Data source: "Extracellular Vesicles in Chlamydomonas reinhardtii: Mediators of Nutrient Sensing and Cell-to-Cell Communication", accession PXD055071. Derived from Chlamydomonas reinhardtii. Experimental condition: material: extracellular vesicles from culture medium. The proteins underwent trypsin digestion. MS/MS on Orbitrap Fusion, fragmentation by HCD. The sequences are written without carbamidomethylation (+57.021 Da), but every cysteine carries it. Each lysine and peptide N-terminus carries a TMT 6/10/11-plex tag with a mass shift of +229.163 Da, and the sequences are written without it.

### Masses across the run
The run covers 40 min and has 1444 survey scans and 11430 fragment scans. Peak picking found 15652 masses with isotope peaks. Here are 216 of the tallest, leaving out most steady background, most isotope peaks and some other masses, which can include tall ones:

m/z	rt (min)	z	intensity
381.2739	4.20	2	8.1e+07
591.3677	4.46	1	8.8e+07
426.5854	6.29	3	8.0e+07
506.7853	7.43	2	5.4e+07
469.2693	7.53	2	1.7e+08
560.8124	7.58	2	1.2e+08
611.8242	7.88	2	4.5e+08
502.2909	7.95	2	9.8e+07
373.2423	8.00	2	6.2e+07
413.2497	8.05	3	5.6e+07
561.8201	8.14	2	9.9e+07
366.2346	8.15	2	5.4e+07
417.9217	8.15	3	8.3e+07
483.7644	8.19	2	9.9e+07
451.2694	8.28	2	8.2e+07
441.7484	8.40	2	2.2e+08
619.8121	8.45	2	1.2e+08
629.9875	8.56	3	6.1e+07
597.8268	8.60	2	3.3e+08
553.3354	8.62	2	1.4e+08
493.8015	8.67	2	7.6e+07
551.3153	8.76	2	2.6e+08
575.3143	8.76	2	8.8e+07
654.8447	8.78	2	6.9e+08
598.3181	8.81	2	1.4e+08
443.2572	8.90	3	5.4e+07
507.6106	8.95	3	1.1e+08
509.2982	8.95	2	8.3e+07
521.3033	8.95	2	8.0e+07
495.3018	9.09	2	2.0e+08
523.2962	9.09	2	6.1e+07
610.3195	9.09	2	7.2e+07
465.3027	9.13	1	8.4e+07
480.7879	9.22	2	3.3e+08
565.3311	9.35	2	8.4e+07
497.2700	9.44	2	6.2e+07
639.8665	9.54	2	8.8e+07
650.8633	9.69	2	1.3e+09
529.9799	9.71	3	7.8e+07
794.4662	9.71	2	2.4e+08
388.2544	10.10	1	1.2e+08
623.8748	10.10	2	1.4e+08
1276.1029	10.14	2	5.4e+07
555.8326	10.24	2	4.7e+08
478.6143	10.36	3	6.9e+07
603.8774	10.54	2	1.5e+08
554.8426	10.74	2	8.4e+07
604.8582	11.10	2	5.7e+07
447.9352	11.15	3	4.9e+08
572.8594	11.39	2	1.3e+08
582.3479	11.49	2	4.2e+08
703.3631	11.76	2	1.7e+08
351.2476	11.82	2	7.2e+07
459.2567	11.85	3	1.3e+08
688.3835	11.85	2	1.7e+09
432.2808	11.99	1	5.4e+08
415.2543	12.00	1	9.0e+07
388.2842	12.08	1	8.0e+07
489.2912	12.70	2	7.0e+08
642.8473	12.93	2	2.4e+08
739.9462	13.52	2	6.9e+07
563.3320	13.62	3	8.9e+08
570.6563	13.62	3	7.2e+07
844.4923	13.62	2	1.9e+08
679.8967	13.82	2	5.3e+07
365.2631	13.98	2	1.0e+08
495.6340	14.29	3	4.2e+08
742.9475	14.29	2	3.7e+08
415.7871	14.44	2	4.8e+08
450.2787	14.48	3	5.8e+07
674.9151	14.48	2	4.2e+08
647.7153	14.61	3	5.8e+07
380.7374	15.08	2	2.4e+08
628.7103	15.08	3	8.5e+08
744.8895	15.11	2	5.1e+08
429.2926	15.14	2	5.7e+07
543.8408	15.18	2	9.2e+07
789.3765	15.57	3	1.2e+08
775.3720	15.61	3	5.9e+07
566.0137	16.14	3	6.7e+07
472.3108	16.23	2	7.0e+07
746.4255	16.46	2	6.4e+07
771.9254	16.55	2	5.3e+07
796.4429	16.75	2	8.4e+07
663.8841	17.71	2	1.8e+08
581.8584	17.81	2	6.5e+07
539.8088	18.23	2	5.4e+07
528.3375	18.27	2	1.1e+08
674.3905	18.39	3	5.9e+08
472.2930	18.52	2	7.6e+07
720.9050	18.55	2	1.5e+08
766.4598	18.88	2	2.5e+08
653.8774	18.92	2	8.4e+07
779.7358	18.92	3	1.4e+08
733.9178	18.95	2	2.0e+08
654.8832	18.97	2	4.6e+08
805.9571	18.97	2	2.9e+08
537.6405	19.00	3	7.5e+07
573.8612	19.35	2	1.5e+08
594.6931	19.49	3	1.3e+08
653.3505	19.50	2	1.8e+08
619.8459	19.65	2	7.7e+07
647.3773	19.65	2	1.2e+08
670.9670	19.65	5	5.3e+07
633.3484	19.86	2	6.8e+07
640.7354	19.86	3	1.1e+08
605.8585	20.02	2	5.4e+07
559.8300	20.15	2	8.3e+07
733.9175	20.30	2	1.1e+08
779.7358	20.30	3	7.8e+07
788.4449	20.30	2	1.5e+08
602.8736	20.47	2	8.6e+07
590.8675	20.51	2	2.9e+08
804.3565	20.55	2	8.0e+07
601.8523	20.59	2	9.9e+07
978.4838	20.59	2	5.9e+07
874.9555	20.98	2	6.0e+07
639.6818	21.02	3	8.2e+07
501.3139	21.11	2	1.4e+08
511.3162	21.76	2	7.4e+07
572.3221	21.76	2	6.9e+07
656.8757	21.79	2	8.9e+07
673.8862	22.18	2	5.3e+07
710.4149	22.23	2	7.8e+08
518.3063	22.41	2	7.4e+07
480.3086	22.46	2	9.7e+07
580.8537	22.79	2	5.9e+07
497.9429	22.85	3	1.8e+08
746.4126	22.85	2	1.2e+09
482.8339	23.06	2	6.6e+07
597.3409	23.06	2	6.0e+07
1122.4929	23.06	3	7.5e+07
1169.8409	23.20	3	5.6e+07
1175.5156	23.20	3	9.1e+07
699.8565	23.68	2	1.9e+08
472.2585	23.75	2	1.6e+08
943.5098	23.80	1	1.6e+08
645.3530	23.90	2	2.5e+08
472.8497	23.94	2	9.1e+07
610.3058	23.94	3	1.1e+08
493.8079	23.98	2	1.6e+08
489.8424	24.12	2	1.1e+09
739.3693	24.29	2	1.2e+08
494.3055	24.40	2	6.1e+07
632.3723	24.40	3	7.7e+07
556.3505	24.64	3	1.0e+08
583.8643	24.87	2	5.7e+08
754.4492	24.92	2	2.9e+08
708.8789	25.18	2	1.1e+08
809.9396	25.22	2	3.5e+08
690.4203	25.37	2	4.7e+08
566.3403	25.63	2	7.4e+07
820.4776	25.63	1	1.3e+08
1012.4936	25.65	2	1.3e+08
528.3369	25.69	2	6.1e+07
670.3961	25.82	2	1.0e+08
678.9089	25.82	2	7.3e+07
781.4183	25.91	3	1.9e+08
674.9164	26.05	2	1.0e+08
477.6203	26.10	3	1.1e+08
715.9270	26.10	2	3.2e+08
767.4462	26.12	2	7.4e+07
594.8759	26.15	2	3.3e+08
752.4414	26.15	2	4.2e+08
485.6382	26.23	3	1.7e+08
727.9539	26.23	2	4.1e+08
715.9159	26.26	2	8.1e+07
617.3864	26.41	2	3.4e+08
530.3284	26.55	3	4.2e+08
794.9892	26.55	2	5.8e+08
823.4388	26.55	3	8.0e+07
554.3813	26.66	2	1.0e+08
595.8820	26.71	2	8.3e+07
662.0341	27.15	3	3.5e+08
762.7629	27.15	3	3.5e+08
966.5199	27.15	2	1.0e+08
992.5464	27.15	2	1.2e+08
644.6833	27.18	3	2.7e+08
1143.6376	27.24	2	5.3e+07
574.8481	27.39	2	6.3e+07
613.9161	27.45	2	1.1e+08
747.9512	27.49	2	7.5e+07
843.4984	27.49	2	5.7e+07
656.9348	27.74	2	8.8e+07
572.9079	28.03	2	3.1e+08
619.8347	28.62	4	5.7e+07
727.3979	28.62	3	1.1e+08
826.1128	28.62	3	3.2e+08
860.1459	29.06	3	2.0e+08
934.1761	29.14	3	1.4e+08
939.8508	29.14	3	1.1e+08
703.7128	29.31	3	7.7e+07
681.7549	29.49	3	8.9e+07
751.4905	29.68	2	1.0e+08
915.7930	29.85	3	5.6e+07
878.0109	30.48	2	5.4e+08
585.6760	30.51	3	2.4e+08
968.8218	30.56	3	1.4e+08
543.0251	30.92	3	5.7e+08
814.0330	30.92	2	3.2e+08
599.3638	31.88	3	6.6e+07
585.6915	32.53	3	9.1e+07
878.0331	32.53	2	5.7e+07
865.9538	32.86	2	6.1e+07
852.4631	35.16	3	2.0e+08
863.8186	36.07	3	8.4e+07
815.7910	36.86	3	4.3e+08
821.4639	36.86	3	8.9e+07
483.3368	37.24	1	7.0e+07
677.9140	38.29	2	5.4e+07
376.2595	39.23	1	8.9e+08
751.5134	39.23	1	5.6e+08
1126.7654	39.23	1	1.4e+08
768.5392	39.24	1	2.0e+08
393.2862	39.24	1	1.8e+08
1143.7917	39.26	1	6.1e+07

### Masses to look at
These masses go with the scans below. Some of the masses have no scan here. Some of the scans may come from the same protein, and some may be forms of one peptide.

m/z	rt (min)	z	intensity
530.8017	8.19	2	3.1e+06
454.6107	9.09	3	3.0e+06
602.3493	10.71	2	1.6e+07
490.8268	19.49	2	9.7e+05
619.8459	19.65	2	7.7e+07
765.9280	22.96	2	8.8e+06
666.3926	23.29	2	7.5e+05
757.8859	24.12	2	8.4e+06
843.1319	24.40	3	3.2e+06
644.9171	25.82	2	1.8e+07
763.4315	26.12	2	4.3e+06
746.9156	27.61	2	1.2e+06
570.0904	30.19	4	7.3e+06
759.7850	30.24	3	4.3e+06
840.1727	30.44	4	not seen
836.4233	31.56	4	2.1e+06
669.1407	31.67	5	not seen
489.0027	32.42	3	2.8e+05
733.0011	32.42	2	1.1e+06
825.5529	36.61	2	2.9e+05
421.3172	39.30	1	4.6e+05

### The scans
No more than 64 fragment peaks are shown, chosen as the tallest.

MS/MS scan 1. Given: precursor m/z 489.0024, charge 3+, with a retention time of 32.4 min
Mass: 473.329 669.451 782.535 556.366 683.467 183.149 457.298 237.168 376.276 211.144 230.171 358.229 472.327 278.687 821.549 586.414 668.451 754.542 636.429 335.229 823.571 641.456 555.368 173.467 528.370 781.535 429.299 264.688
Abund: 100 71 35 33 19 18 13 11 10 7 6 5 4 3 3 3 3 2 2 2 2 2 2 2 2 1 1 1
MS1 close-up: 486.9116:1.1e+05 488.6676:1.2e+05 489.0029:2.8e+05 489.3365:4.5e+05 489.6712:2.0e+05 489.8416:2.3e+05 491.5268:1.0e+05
Sequences that fit: {"QVVLIPIPK": "99%"}
Marked peaks: 473.329 y2; 669.451 b4; 782.535 b5; 556.366 b3; 683.467 y4; 183.149 int. IP-CO; 457.298 b2; 237.168 y2 2+; 376.276 y1; 211.144 int. IP; 230.171 whole tag; 358.229 b1; 586.414 y3; 754.542 a5; 641.456 a4; 528.370 a3; 429.299 a2

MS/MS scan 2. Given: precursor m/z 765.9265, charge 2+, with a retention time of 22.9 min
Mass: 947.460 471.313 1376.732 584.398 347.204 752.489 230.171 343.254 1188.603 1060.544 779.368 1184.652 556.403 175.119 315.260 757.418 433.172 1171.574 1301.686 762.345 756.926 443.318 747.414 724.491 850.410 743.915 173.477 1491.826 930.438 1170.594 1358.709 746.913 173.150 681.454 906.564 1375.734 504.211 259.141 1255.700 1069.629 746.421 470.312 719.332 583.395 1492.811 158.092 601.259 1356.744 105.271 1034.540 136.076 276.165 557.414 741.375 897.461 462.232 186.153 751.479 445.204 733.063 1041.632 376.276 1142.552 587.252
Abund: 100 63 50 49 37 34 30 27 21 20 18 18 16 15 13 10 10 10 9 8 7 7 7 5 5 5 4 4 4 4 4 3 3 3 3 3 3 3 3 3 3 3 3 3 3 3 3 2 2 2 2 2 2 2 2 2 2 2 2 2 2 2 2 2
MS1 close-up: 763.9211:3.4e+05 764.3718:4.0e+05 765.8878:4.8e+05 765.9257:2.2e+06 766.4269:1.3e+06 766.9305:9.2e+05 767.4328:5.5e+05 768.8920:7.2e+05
Sequences that fit: {"LQLPAPGYDATR": "99%"}
Marked peaks: 947.460 y9; 471.313 b2; 584.398 b3; 347.204 y3; 752.489 b5; 230.171 whole tag; 343.254 b1; 1188.603 y11; 1060.544 y10; 779.368 y7; 1184.652 b9; 556.403 a3; 175.119 y1; 315.260 a1; 757.418 precursor-NH3 2+; 433.172 int. PGYD; 1171.574 y11-NH3; 762.345 y7-NH3; 756.926 precursor-H2O 2+; 443.318 a2; 724.491 a5; 850.410 y8; 930.438 y9-NH3; 1170.594 y11-H2O; 681.454 b4; 906.564 b7; 504.211 int. PGYDA; 259.141 y2-NH3; 1255.700 b10; 1069.629 b8; 158.092 y1-NH3; 601.259 int. PAPGYD; 1356.744 b11; 136.076 Imm-Y; 276.165 y2; 462.232 y4; 445.204 y4-NH3; 1041.632 a8

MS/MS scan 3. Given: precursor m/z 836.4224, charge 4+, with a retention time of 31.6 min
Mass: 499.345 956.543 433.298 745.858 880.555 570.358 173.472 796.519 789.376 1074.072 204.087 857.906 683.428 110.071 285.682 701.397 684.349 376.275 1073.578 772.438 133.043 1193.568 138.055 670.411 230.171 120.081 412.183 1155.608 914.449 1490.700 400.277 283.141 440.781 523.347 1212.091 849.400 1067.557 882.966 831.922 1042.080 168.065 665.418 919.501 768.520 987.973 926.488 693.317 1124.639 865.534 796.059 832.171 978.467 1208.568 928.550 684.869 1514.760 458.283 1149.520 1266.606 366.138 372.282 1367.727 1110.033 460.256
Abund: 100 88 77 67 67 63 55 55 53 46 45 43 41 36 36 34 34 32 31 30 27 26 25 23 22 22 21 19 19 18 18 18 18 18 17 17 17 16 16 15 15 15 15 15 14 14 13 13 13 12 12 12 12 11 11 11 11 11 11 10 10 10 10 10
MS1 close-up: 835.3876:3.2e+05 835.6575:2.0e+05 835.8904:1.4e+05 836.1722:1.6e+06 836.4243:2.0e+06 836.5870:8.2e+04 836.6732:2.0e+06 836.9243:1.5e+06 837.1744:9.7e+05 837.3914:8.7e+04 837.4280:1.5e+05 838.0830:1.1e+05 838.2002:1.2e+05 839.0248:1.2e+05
Sequences that fit: {"GLVPSLCPANEFLHSPNACEFAMHGK via the M+1 peak": "99%"}
Marked peaks: 499.345 b3; 956.543 b7; 433.298 y2; 745.858 y11 2+; 570.358 y3; 796.519 b6; 789.376 y12 2+; 857.906 y13 2+; 683.428 b5; 110.071 Imm-H; 285.682 y3 2+; 701.397 y4; 376.275 y1; 772.438 y5; 133.043 Imm-C(cam); 1193.568 y19 2+; 230.171 whole tag; 120.081 Imm-F; 412.183 int. PANE; 914.449 y14 2+; 1490.700 y11; 400.277 b2; 283.141 int. PAN; 1212.091 b20 2+; 849.400 y20 3+; 1067.557 b18 2+; 882.966 b14 2+; 831.922 precursor-NH3 4+; 665.418 b5-H2O; 919.501 y6; 768.520 a6; 987.973 y15 2+; 926.488 b15 2+; 1124.639 b9; 796.059 y19 3+; 832.171 precursor-NH3 4+ isotope; 1208.568 y8; 928.550 a7; 372.282 a2; 1367.727 b11; 460.256 y6 2+

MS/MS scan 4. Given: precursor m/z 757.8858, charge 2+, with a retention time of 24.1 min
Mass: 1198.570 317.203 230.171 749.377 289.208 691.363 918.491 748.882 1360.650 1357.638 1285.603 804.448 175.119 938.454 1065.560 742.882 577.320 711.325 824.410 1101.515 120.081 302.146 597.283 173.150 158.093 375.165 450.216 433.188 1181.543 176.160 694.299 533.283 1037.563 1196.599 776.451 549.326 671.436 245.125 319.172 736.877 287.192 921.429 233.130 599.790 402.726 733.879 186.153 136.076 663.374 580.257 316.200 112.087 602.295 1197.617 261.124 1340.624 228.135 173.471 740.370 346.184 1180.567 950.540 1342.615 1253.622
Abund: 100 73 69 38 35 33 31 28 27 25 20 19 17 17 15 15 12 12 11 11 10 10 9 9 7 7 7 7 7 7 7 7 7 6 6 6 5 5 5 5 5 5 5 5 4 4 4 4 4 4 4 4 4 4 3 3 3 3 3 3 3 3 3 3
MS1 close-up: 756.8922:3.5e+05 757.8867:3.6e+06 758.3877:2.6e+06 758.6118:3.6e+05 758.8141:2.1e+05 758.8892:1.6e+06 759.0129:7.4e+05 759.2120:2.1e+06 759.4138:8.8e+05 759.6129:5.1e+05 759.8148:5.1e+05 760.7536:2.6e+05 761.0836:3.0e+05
Sequences that fit: {"SPYNLNFMGSR": "99%"}
Marked peaks: 1198.570 y10; 317.203 b1; 230.171 whole tag; 749.377 precursor-NH3 2+; 289.208 a1; 691.363 b4; 918.491 b6; 748.882 precursor-H2O 2+; 804.448 b5; 175.119 y1; 938.454 y8; 1065.560 b7; 577.320 b3; 711.325 y6; 824.410 y7; 1101.515 y9; 120.081 Imm-F; 302.146 y3-NH3; 597.283 y5; 158.093 y1-NH3; 375.165 int. PYN; 450.216 y4; 433.188 y4-NH3; 1181.543 y10-NH3; 694.299 y6-NH3; 1037.563 a7; 1196.599 b8; 776.451 a5; 549.326 a3; 245.125 y2-NH3; 319.172 y3; 921.429 y8-NH3; 233.130 int. PY-CO; 599.790 y10 2+; 136.076 Imm-Y; 580.257 y5-NH3; 112.087 Imm-R-NH3; 602.295 int. PYNLN; 261.124 int. PY; 228.135 int. NL; 1180.567 y10-H2O; 1253.622 b9

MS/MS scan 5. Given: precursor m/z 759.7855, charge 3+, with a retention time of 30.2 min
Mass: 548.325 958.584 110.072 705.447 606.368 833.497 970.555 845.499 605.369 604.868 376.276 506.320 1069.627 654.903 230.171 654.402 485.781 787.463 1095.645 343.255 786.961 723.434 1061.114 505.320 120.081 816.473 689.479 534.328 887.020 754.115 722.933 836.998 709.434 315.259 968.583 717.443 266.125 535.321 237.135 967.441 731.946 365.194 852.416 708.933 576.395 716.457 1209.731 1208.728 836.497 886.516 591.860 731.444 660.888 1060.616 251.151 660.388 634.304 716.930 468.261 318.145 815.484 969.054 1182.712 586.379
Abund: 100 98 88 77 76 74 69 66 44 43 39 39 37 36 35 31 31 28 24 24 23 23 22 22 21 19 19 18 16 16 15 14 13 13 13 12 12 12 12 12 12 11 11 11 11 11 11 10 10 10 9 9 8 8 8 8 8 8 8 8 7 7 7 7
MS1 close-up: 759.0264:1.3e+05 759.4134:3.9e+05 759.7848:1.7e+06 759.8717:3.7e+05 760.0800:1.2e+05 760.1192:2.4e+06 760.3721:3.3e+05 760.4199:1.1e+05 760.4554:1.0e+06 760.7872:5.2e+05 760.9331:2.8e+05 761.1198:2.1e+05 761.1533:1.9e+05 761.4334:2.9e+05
Sequences that fit: {"IYPLELHIVHQVTEK": "99%"}
Marked peaks: 548.325 b7 2+; 958.584 b6; 110.072 Imm-H; 606.368 y3; 833.497 y5; 970.555 y6; 845.499 b5; 605.369 b8 2+ isotope; 604.868 b8 2+; 376.276 y1; 506.320 b2; 1069.627 y7; 654.903 b9 2+ isotope; 230.171 whole tag; 654.402 b9 2+; 485.781 y6 2+; 787.463 b11 2+ isotope; 1095.645 b7; 343.255 b1; 786.961 b11 2+; 723.434 b10 2+ isotope; 505.320 y2; 816.473 y5-NH3; 887.020 b13 2+; 754.115 precursor-NH3 3+; 722.933 b10 2+; 836.998 b12 2+ isotope; 315.259 a1; 266.125 int. HQ; 535.321 y7 2+; 237.135 int. VH; 365.194 int. VHQ; 716.457 b4; 1209.731 b8 isotope; 1208.728 b8; 836.497 b12 2+; 886.516 y13 2+; 591.860 y8 2+; 660.888 y9 2+ isotope; 251.151 int. LH; 660.388 y9 2+; 716.930 y10 2+; 815.484 y5-H2O; 1182.712 y8

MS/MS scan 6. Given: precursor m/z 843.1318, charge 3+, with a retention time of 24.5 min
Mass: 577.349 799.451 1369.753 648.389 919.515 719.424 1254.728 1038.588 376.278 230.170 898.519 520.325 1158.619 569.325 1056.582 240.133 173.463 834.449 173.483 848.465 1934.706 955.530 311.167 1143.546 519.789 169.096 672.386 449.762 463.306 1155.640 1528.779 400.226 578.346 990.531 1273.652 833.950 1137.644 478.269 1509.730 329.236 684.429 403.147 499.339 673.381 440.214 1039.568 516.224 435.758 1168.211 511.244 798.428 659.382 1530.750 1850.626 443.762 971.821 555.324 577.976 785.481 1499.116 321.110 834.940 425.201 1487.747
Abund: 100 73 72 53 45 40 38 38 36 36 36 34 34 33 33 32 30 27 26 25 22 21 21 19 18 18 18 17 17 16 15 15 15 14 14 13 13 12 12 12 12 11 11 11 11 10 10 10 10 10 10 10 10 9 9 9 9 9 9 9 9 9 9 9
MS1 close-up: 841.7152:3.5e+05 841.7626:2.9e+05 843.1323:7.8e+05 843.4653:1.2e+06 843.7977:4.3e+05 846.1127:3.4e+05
Sequences that fit: {"VVAGQDVGTVVDPAAAEAAGGSK": "99%"}
Marked peaks: 577.349 y4; 799.451 b6; 1369.753 b12; 648.389 y5; 919.515 y8; 719.424 y6; 1254.728 b11; 1038.588 b9-H2O; 376.278 y1; 230.170 whole tag; 898.519 b7; 520.325 y3; 1158.619 y11; 1056.582 b9; 240.133 int. PAA; 848.465 y7; 955.530 b8; 169.096 int. PA; 463.306 y2; 1155.640 b10; 990.531 y9; 1273.652 y12; 1137.644 b10-H2O; 329.236 b1; 684.429 b5; 499.339 b3; 440.214 int. PAAAE; 1039.568 b9-NH3

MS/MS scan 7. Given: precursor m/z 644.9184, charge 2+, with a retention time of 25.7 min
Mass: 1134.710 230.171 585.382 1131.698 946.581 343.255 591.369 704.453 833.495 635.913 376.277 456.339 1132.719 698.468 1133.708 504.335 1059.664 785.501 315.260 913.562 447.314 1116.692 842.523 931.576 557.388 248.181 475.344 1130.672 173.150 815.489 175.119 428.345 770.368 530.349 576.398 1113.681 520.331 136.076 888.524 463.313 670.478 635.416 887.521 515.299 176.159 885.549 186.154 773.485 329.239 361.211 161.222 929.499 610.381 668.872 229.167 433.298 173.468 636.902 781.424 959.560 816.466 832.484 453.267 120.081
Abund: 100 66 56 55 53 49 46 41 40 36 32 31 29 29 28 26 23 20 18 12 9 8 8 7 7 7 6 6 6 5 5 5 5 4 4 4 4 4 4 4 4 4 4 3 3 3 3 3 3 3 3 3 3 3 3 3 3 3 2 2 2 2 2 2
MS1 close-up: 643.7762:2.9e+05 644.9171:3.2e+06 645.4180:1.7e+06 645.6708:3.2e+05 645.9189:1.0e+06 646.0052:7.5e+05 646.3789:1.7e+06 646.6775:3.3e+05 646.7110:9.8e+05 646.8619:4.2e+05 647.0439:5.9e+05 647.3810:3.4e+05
Sequences that fit: {"LLELSGAK": "99%"}
Marked peaks: 230.171 whole tag; 585.382 b3; 946.581 y7; 343.255 b1; 591.369 y4; 704.453 y5; 833.495 y6; 635.913 precursor-H2O 2+; 376.277 y1; 456.339 b2; 698.468 b4; 504.335 y3; 785.501 b5; 315.260 a1; 913.562 b7; 447.314 y2; 842.523 b6; 557.388 a3; 815.489 y6-H2O; 428.345 a2; 816.466 y6-NH3

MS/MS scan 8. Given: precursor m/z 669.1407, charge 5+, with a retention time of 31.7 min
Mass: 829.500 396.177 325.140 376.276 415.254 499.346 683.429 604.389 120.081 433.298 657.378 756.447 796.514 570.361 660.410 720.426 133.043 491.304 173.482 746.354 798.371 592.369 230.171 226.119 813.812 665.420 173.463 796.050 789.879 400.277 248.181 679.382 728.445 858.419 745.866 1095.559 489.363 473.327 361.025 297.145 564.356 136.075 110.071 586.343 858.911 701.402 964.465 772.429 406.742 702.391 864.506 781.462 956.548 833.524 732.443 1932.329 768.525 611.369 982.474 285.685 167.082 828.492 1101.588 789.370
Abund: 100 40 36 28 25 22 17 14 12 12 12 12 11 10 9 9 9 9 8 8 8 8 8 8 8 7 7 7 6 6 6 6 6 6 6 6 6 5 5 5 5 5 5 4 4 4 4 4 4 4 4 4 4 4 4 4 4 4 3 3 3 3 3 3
Sequences that fit: {"GLVPSLCPANEFLHSPNACEFAMHGK": "90%"}
Marked peaks: 376.276 y1; 499.346 b3; 683.429 b5; 120.081 Imm-F; 433.298 y2; 796.514 b6; 570.361 y3; 133.043 Imm-C(cam); 230.171 whole tag; 665.420 b5-H2O; 796.050 y19 3+; 400.277 b2; 745.866 y11 2+; 110.071 Imm-H; 701.402 y4; 772.429 y5; 956.548 b7; 768.525 a6; 285.685 y3 2+; 789.370 y12 2+

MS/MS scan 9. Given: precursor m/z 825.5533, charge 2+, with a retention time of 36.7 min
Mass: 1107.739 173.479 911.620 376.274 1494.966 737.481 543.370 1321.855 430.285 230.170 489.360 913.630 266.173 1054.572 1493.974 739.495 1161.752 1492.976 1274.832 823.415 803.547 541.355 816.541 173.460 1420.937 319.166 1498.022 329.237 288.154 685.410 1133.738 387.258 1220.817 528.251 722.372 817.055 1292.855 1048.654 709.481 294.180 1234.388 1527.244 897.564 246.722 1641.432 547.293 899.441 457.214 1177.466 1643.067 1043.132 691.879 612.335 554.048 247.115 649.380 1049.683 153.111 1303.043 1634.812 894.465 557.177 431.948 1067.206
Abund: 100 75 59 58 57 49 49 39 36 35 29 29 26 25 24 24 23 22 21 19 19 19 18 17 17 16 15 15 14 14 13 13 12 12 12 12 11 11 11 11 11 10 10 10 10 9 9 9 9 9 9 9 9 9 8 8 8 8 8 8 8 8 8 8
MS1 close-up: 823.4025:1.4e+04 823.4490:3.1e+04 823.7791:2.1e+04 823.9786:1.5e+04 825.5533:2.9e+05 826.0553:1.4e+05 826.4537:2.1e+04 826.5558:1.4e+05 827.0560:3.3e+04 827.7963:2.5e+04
Sequences that fit: not identified

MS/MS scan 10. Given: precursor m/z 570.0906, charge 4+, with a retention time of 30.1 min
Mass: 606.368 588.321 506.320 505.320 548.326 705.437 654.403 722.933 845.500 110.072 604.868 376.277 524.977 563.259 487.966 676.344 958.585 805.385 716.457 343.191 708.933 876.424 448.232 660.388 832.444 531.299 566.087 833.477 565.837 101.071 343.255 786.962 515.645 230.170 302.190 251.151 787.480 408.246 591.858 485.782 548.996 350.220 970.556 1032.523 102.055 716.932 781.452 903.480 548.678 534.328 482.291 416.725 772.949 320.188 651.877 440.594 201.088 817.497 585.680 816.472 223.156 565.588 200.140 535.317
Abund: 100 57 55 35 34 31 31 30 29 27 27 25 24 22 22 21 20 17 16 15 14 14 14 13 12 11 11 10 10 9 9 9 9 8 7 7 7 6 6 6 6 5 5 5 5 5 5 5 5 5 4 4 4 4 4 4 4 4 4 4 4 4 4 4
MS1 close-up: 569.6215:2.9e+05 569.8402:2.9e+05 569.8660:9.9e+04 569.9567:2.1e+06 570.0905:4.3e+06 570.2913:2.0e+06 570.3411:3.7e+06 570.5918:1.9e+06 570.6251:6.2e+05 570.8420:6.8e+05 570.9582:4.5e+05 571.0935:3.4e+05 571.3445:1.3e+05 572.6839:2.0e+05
Same neutral mass as scan 5, in a different charge state and at about the same time. Shared peaks include scan 5's y2, y3, y6, y6 2+, y7 2+, y8 2+, y9 2+ and y10 2+.
Sequences that fit: {"IYPLELHIVHQVTEK": "99%"}
Marked peaks: 606.368 y3; 506.320 b2; 505.320 y2; 548.326 b7 2+; 705.437 y4; 654.403 b9 2+; 722.933 b10 2+; 845.500 b5; 110.072 Imm-H; 604.868 b8 2+; 376.277 y1; 524.977 b11 3+; 958.585 b6; 716.457 b4; 660.388 y9 2+; 566.087 precursor-NH3 4+ isotope; 565.837 precursor-NH3 4+; 101.071 Imm-Q; 343.255 b1; 786.962 b11 2+; 230.170 whole tag; 251.151 int. LH; 408.246 y5-H2O 2+; 591.858 y8 2+; 485.782 y6 2+; 350.220 int. HIV; 970.556 y6; 102.055 Imm-E; 716.932 y10 2+; 781.452 y11 2+; 482.291 b10 3+; 651.877 y9-NH3 2+; 440.594 y9 3+; 816.472 y5-NH3; 223.156 int. LH-CO; 565.588 precursor-H2O 4+; 535.317 y7 2+

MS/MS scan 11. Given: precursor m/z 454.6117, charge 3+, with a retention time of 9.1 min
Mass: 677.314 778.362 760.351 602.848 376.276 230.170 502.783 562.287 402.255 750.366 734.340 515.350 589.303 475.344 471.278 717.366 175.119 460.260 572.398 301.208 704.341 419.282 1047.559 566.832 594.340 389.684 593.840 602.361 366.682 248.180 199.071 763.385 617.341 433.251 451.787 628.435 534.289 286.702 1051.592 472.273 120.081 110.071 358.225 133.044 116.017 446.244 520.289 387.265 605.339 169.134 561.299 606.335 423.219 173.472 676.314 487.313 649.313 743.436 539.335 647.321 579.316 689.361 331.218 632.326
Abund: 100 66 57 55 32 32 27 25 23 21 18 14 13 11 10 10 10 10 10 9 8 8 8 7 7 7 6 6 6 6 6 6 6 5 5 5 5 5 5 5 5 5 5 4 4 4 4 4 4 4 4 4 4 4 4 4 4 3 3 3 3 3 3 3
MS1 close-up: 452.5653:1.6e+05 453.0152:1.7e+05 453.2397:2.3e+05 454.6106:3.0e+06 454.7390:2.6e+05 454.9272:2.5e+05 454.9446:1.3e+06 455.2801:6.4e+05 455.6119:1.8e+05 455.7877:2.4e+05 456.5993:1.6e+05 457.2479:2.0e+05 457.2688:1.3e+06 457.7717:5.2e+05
Sequences that fit: {"TEEQIRK": "75%", "another sequence or form": "25%"}
Marked peaks: 376.276 y1; 230.170 whole tag; 515.350 y2-NH3; 589.303 b3; 717.366 b4; 460.260 b2; 451.787 y5 2+; 628.435 y3-NH3; 387.265 y4 2+; 331.218 b1

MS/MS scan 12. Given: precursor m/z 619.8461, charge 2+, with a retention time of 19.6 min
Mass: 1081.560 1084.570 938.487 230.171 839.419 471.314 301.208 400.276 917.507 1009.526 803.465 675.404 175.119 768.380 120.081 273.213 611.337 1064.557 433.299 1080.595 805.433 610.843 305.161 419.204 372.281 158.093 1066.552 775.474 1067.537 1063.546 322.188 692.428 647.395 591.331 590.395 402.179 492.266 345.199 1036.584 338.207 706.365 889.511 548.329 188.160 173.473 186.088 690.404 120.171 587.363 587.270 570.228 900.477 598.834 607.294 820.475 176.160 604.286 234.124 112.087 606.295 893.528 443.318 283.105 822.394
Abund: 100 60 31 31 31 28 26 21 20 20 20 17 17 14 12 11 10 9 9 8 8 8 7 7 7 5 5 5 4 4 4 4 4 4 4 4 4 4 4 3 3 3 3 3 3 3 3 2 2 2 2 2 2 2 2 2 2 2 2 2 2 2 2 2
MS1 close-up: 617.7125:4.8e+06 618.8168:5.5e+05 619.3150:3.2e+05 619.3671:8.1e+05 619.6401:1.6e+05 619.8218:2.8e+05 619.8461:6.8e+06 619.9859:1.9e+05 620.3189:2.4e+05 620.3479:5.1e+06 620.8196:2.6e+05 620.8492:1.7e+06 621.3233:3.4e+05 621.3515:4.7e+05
Sequences that fit: {"AVAFGQNFR": "99%"}
Marked peaks: 938.487 y8; 230.171 whole tag; 839.419 y7; 471.314 b3; 301.208 b1; 400.276 b2; 917.507 b7; 803.465 b6; 675.404 b5; 175.119 y1; 768.380 y6; 120.081 Imm-F; 273.213 a1; 611.337 precursor-NH3 2+; 610.843 precursor-H2O 2+; 305.161 y2-NH3; 419.204 y3-NH3; 372.281 a2; 158.093 y1-NH3; 322.188 y2; 889.511 a7; 186.088 int. GQ; 900.477 b7-NH3; 604.286 y5-NH3; 112.087 Imm-R-NH3; 443.318 a3; 822.394 y7-NH3

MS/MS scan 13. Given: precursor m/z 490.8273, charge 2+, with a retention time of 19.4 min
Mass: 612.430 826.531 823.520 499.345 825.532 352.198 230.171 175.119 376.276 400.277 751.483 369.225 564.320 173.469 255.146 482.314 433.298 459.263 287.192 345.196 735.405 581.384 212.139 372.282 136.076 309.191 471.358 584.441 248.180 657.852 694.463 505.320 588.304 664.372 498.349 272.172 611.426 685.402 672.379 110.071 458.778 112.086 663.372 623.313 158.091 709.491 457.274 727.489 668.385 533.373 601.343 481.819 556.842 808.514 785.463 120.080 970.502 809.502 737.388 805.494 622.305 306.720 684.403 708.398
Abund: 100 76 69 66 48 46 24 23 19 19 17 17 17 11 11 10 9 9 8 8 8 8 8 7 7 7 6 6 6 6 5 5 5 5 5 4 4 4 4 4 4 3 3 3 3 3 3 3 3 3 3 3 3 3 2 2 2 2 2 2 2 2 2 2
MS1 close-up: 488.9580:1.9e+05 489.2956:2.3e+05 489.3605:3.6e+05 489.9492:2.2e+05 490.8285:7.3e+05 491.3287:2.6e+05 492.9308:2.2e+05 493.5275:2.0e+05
Sequences that fit: {"GLVLPPR": "99%"}
Marked peaks: 612.430 b4; 499.345 b3; 352.198 y3-NH3; 230.171 whole tag; 175.119 y1; 400.277 b2; 369.225 y3; 255.146 y2-NH3; 482.314 y4; 287.192 b1; 581.384 y5; 372.282 a2; 694.463 y6; 272.172 y2; 112.086 Imm-R-NH3; 158.091 y1-NH3; 481.819 precursor-H2O 2+

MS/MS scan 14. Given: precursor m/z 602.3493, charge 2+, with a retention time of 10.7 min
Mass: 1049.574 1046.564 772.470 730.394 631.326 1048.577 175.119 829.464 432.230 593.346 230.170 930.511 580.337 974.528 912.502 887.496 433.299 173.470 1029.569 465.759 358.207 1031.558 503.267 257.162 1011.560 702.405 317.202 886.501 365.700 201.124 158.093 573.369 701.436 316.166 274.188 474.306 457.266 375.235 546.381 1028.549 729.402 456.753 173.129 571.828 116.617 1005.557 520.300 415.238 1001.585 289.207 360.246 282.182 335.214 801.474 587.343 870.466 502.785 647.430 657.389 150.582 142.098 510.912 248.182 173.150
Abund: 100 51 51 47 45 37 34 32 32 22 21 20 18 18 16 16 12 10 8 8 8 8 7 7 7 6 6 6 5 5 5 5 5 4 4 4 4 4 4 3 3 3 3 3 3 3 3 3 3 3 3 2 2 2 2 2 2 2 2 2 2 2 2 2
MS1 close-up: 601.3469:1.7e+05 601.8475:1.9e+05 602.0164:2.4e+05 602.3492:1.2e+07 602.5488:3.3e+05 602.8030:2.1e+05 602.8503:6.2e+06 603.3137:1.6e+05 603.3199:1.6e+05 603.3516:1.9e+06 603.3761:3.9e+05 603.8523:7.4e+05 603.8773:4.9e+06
Sequences that fit: {"SDAQVVTVR": "99%"}
Marked peaks: 772.470 y7; 730.394 b5; 631.326 b4; 175.119 y1; 829.464 b6; 432.230 b2; 593.346 precursor-H2O 2+; 230.170 whole tag; 930.511 b7; 912.502 b7-H2O; 887.496 y8; 358.207 y3-NH3; 503.267 b3; 257.162 y2-NH3; 1011.560 b8-H2O; 317.202 b1; 201.124 int. VT; 158.093 y1-NH3; 573.369 y5; 701.436 y6; 274.188 y2; 474.306 y4; 375.235 y3; 173.129 int. VT-CO; 289.207 a1; 801.474 a6; 870.466 y8-NH3

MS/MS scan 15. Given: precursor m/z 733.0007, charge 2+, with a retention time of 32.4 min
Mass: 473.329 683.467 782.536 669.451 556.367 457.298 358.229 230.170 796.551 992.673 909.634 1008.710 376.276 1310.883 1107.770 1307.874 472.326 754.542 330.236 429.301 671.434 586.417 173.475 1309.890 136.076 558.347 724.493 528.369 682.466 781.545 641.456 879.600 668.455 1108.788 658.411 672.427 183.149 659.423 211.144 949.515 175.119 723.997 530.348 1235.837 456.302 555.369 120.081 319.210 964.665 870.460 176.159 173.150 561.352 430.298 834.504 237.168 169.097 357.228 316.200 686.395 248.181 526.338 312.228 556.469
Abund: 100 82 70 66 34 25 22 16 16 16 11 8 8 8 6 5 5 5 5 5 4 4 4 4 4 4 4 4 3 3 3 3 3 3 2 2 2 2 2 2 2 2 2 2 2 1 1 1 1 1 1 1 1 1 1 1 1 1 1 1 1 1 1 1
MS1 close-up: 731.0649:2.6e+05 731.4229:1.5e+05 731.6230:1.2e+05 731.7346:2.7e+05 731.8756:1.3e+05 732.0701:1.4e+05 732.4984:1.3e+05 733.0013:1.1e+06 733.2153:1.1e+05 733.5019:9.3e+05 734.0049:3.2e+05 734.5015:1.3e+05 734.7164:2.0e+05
The same neutral mass as scan 1, at another charge and at about the same time. Shared peaks include that scan's b2, b3, b4, b5, y1, y2, y3 and y4.
Sequences that fit: {"QVVLIPIPK": "99%"}
Marked peaks: 473.329 y2; 683.467 y4; 782.536 b5; 669.451 b4; 556.367 b3; 457.298 b2; 358.229 b1; 230.170 whole tag; 796.551 y5; 992.673 b7; 909.634 y6; 1008.710 y7; 376.276 y1; 1107.770 y8; 754.542 a5; 330.236 a1; 429.301 a2; 586.417 y3; 724.493 precursor-NH3 2+; 528.369 a3; 641.456 a4; 183.149 int. IP-CO; 211.144 int. IP; 723.997 precursor-H2O 2+; 456.302 y2-NH3; 312.228 int. VVL

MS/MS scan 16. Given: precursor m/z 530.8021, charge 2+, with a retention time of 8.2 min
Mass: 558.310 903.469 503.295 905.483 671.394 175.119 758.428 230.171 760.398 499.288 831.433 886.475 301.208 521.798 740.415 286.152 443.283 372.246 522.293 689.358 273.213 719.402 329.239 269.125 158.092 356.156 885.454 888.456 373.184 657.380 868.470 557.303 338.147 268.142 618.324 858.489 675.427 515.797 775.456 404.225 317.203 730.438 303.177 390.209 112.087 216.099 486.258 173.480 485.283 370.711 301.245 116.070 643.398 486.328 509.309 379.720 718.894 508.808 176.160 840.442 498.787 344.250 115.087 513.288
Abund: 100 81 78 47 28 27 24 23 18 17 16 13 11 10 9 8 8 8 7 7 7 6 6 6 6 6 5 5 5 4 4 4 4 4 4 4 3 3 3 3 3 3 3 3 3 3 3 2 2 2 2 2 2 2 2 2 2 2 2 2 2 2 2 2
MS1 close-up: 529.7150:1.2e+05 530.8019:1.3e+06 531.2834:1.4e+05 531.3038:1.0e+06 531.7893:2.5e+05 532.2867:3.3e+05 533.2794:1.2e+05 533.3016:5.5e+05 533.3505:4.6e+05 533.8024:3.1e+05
Sequences that fit: {"AAADLSQR": "98%"}
Marked peaks: 558.310 b4; 503.295 y4; 671.394 b5; 175.119 y1; 758.428 b6; 230.171 whole tag; 760.398 y7; 301.208 b1; 521.798 precursor-H2O 2+; 740.415 b6-H2O; 286.152 y2-NH3; 443.283 b3; 372.246 b2; 522.293 precursor-NH3 2+; 689.358 y6; 273.213 a1; 158.092 y1-NH3; 373.184 y3-NH3; 868.470 b7-H2O; 618.324 y5; 303.177 y2; 390.209 y3; 112.087 Imm-R-NH3; 216.099 int. SQ; 485.283 y4-H2O; 643.398 a5; 344.250 a2

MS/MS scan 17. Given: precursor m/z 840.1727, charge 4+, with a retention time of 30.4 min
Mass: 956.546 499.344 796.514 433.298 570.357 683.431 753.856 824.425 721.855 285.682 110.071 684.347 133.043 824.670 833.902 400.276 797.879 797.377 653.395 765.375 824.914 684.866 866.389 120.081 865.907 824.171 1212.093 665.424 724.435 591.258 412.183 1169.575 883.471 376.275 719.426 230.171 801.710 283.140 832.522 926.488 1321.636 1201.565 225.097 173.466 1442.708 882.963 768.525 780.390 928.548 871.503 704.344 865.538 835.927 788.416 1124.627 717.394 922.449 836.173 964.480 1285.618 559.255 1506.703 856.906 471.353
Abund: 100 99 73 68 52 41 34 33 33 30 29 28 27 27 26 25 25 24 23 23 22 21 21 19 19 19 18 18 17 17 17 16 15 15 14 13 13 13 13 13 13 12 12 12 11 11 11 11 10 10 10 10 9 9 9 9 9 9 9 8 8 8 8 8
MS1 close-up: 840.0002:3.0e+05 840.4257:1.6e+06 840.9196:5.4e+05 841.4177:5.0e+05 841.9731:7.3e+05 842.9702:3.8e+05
Relative to scan 8, the neutral mass is about 15.99 Da heavier. Recurring here: scan 8's b3, b5, b6, b7, y1, y2, y3 and y3 2+. Shifted by that mass, divided by the ion's charge: scan 8's y4 to 717.394, y11 2+ to 753.856, y12 2+ to 797.377.
Sequences that fit: {"GLVPSLCPANEFLHSPNACEFAM(ox)HGK": "99%"}
Marked peaks: 956.546 b7; 499.344 b3; 796.514 b6; 433.298 y2; 570.357 y3; 683.431 b5; 753.856 y11 2+; 824.425 precursor-CH4SO 4+ isotope; 721.855 y11-CH4SO 2+; 285.682 y3 2+; 110.071 Imm-H; 133.043 Imm-C(cam); 824.670 precursor-CH4SO 4+ 2nd isotope; 833.902 y13-CH4SO 2+; 400.276 b2; 797.879 y12 2+ isotope; 797.377 y12 2+; 653.395 y4-CH4SO; 765.375 y12-CH4SO 2+; 824.914 precursor-CH4SO 4+ 3rd isotope; 120.081 Imm-F; 865.907 y13 2+; 824.171 precursor-CH4SO 4+; 1212.093 b20 2+; 665.424 b5-H2O; 724.435 y5-CH4SO; 412.183 int. PANE; 883.471 b14 2+ isotope; 376.275 y1; 230.171 whole tag; 283.140 int. PAN; 926.488 b15 2+; 1201.565 y19 2+; 225.097 int. HS; 1442.708 y11-CH4SO; 882.963 b14 2+; 928.548 a7; 871.503 y6-CH4SO; 1124.627 b9; 717.394 y4; 922.449 y14 2+; 1285.618 b21 2+; 559.255 int. PANEF; 1506.703 y11; 856.906 y13-H2O 2+; 471.353 a3

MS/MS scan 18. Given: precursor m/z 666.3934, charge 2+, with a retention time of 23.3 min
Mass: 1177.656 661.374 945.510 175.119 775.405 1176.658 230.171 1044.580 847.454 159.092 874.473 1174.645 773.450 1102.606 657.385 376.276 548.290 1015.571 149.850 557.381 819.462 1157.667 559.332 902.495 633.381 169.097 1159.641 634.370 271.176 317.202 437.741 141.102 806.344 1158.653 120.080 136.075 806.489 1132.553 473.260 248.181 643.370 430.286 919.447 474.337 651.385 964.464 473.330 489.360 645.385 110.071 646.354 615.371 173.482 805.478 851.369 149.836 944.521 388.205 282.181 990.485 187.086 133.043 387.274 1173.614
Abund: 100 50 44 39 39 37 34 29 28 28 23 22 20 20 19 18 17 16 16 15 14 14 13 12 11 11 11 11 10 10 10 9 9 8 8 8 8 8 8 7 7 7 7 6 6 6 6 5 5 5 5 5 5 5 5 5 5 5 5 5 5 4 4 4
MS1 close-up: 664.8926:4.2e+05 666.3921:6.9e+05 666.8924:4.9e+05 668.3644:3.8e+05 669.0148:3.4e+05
Sequences that fit: {"SLESEVAVLR": "99%"}
Marked peaks: 945.510 b7; 175.119 y1; 775.405 b5; 230.171 whole tag; 1044.580 b8; 874.473 b6; 773.450 y7; 657.385 precursor-H2O 2+; 1015.571 y9; 557.381 y5; 1157.667 b9; 559.332 b3; 902.495 y8; 271.176 y2-NH3; 317.202 b1; 430.286 b2; 646.354 b4; 387.274 y3

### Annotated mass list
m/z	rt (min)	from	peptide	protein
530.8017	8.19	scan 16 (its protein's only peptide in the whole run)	AAADLSQR	Glycoside-hydrolase family GH114 TIM-barrel domain-containing protein (A0A2K3DRG0) (rests on one peptide)
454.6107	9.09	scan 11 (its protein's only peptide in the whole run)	TEEQIRK (uncertain)	Uncharacterized protein (A0A2K3DV67), if the peptide is right (rests on one peptide)
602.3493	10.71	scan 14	SDAQVVTVR	Pherophorin domain-containing protein (A0A2K3DW03)
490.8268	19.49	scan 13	GLVLPPR	proline--tRNA ligase (A0A2K3D9Q8)
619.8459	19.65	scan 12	AVAFGQNFR	CAH1
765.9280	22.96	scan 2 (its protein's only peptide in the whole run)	LQLPAPGYDATR	PKD/REJ-like domain-containing protein (A0A2K3CYA4) (rests on one peptide)
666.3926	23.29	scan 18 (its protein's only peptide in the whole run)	SLESEVAVLR	Protein kinase domain-containing protein (A0A2K3DC36) (rests on one peptide)
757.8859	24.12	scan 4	SPYNLNFMGSR	Pherophorin domain-containing protein (A0A2K3DW03)
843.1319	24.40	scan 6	VVAGQDVGTVVDPAAAEAAGGSK	glutamate-5-semialdehyde dehydrogenase (A0A2K3DVH9)
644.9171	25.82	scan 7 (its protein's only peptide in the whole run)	LLELSGAK	Uncharacterized protein (A8HR79) (rests on one peptide)
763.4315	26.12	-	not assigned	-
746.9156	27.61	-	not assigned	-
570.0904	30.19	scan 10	IYPLELHIVHQVTEK	CAH1
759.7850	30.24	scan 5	IYPLELHIVHQVTEK	CAH1
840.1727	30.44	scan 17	GLVPSLCPANEFLHSPNACEFAM(ox)HGK	Pherophorin domain-containing protein (A0A2K3DW03)
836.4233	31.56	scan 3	GLVPSLCPANEFLHSPNACEFAMHGK via the M+1 peak	Pherophorin domain-containing protein (A0A2K3DW03)
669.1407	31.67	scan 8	GLVPSLCPANEFLHSPNACEFAMHGK	Pherophorin domain-containing protein (A0A2K3DW03)
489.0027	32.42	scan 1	QVVLIPIPK	proline--tRNA ligase (A0A2K3D9Q8)
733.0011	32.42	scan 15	QVVLIPIPK	proline--tRNA ligase (A0A2K3D9Q8)
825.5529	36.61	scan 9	not assigned	-
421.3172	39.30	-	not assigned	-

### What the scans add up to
- Scans 1, 13 and 15: 2 peptides of proline--tRNA ligase (CHLRE_10g429100v5, A0A2K3D9Q8). These scans cover residues 335-341 and 346-354 of its 546 residues.
- Scans 3, 4, 8, 14 and 17: 3 peptides of Pherophorin domain-containing protein (CHLRE_03g155300v5, A0A2K3DW03). These scans cover residues 113-121, 260-270 and 372-397 of its 756 residues.
- Scans 5, 10 and 12: 2 peptides of Carbonic anhydrase 1 (CAH1, P20507). These scans cover residues 176-190 and 353-361 of its 377 residues.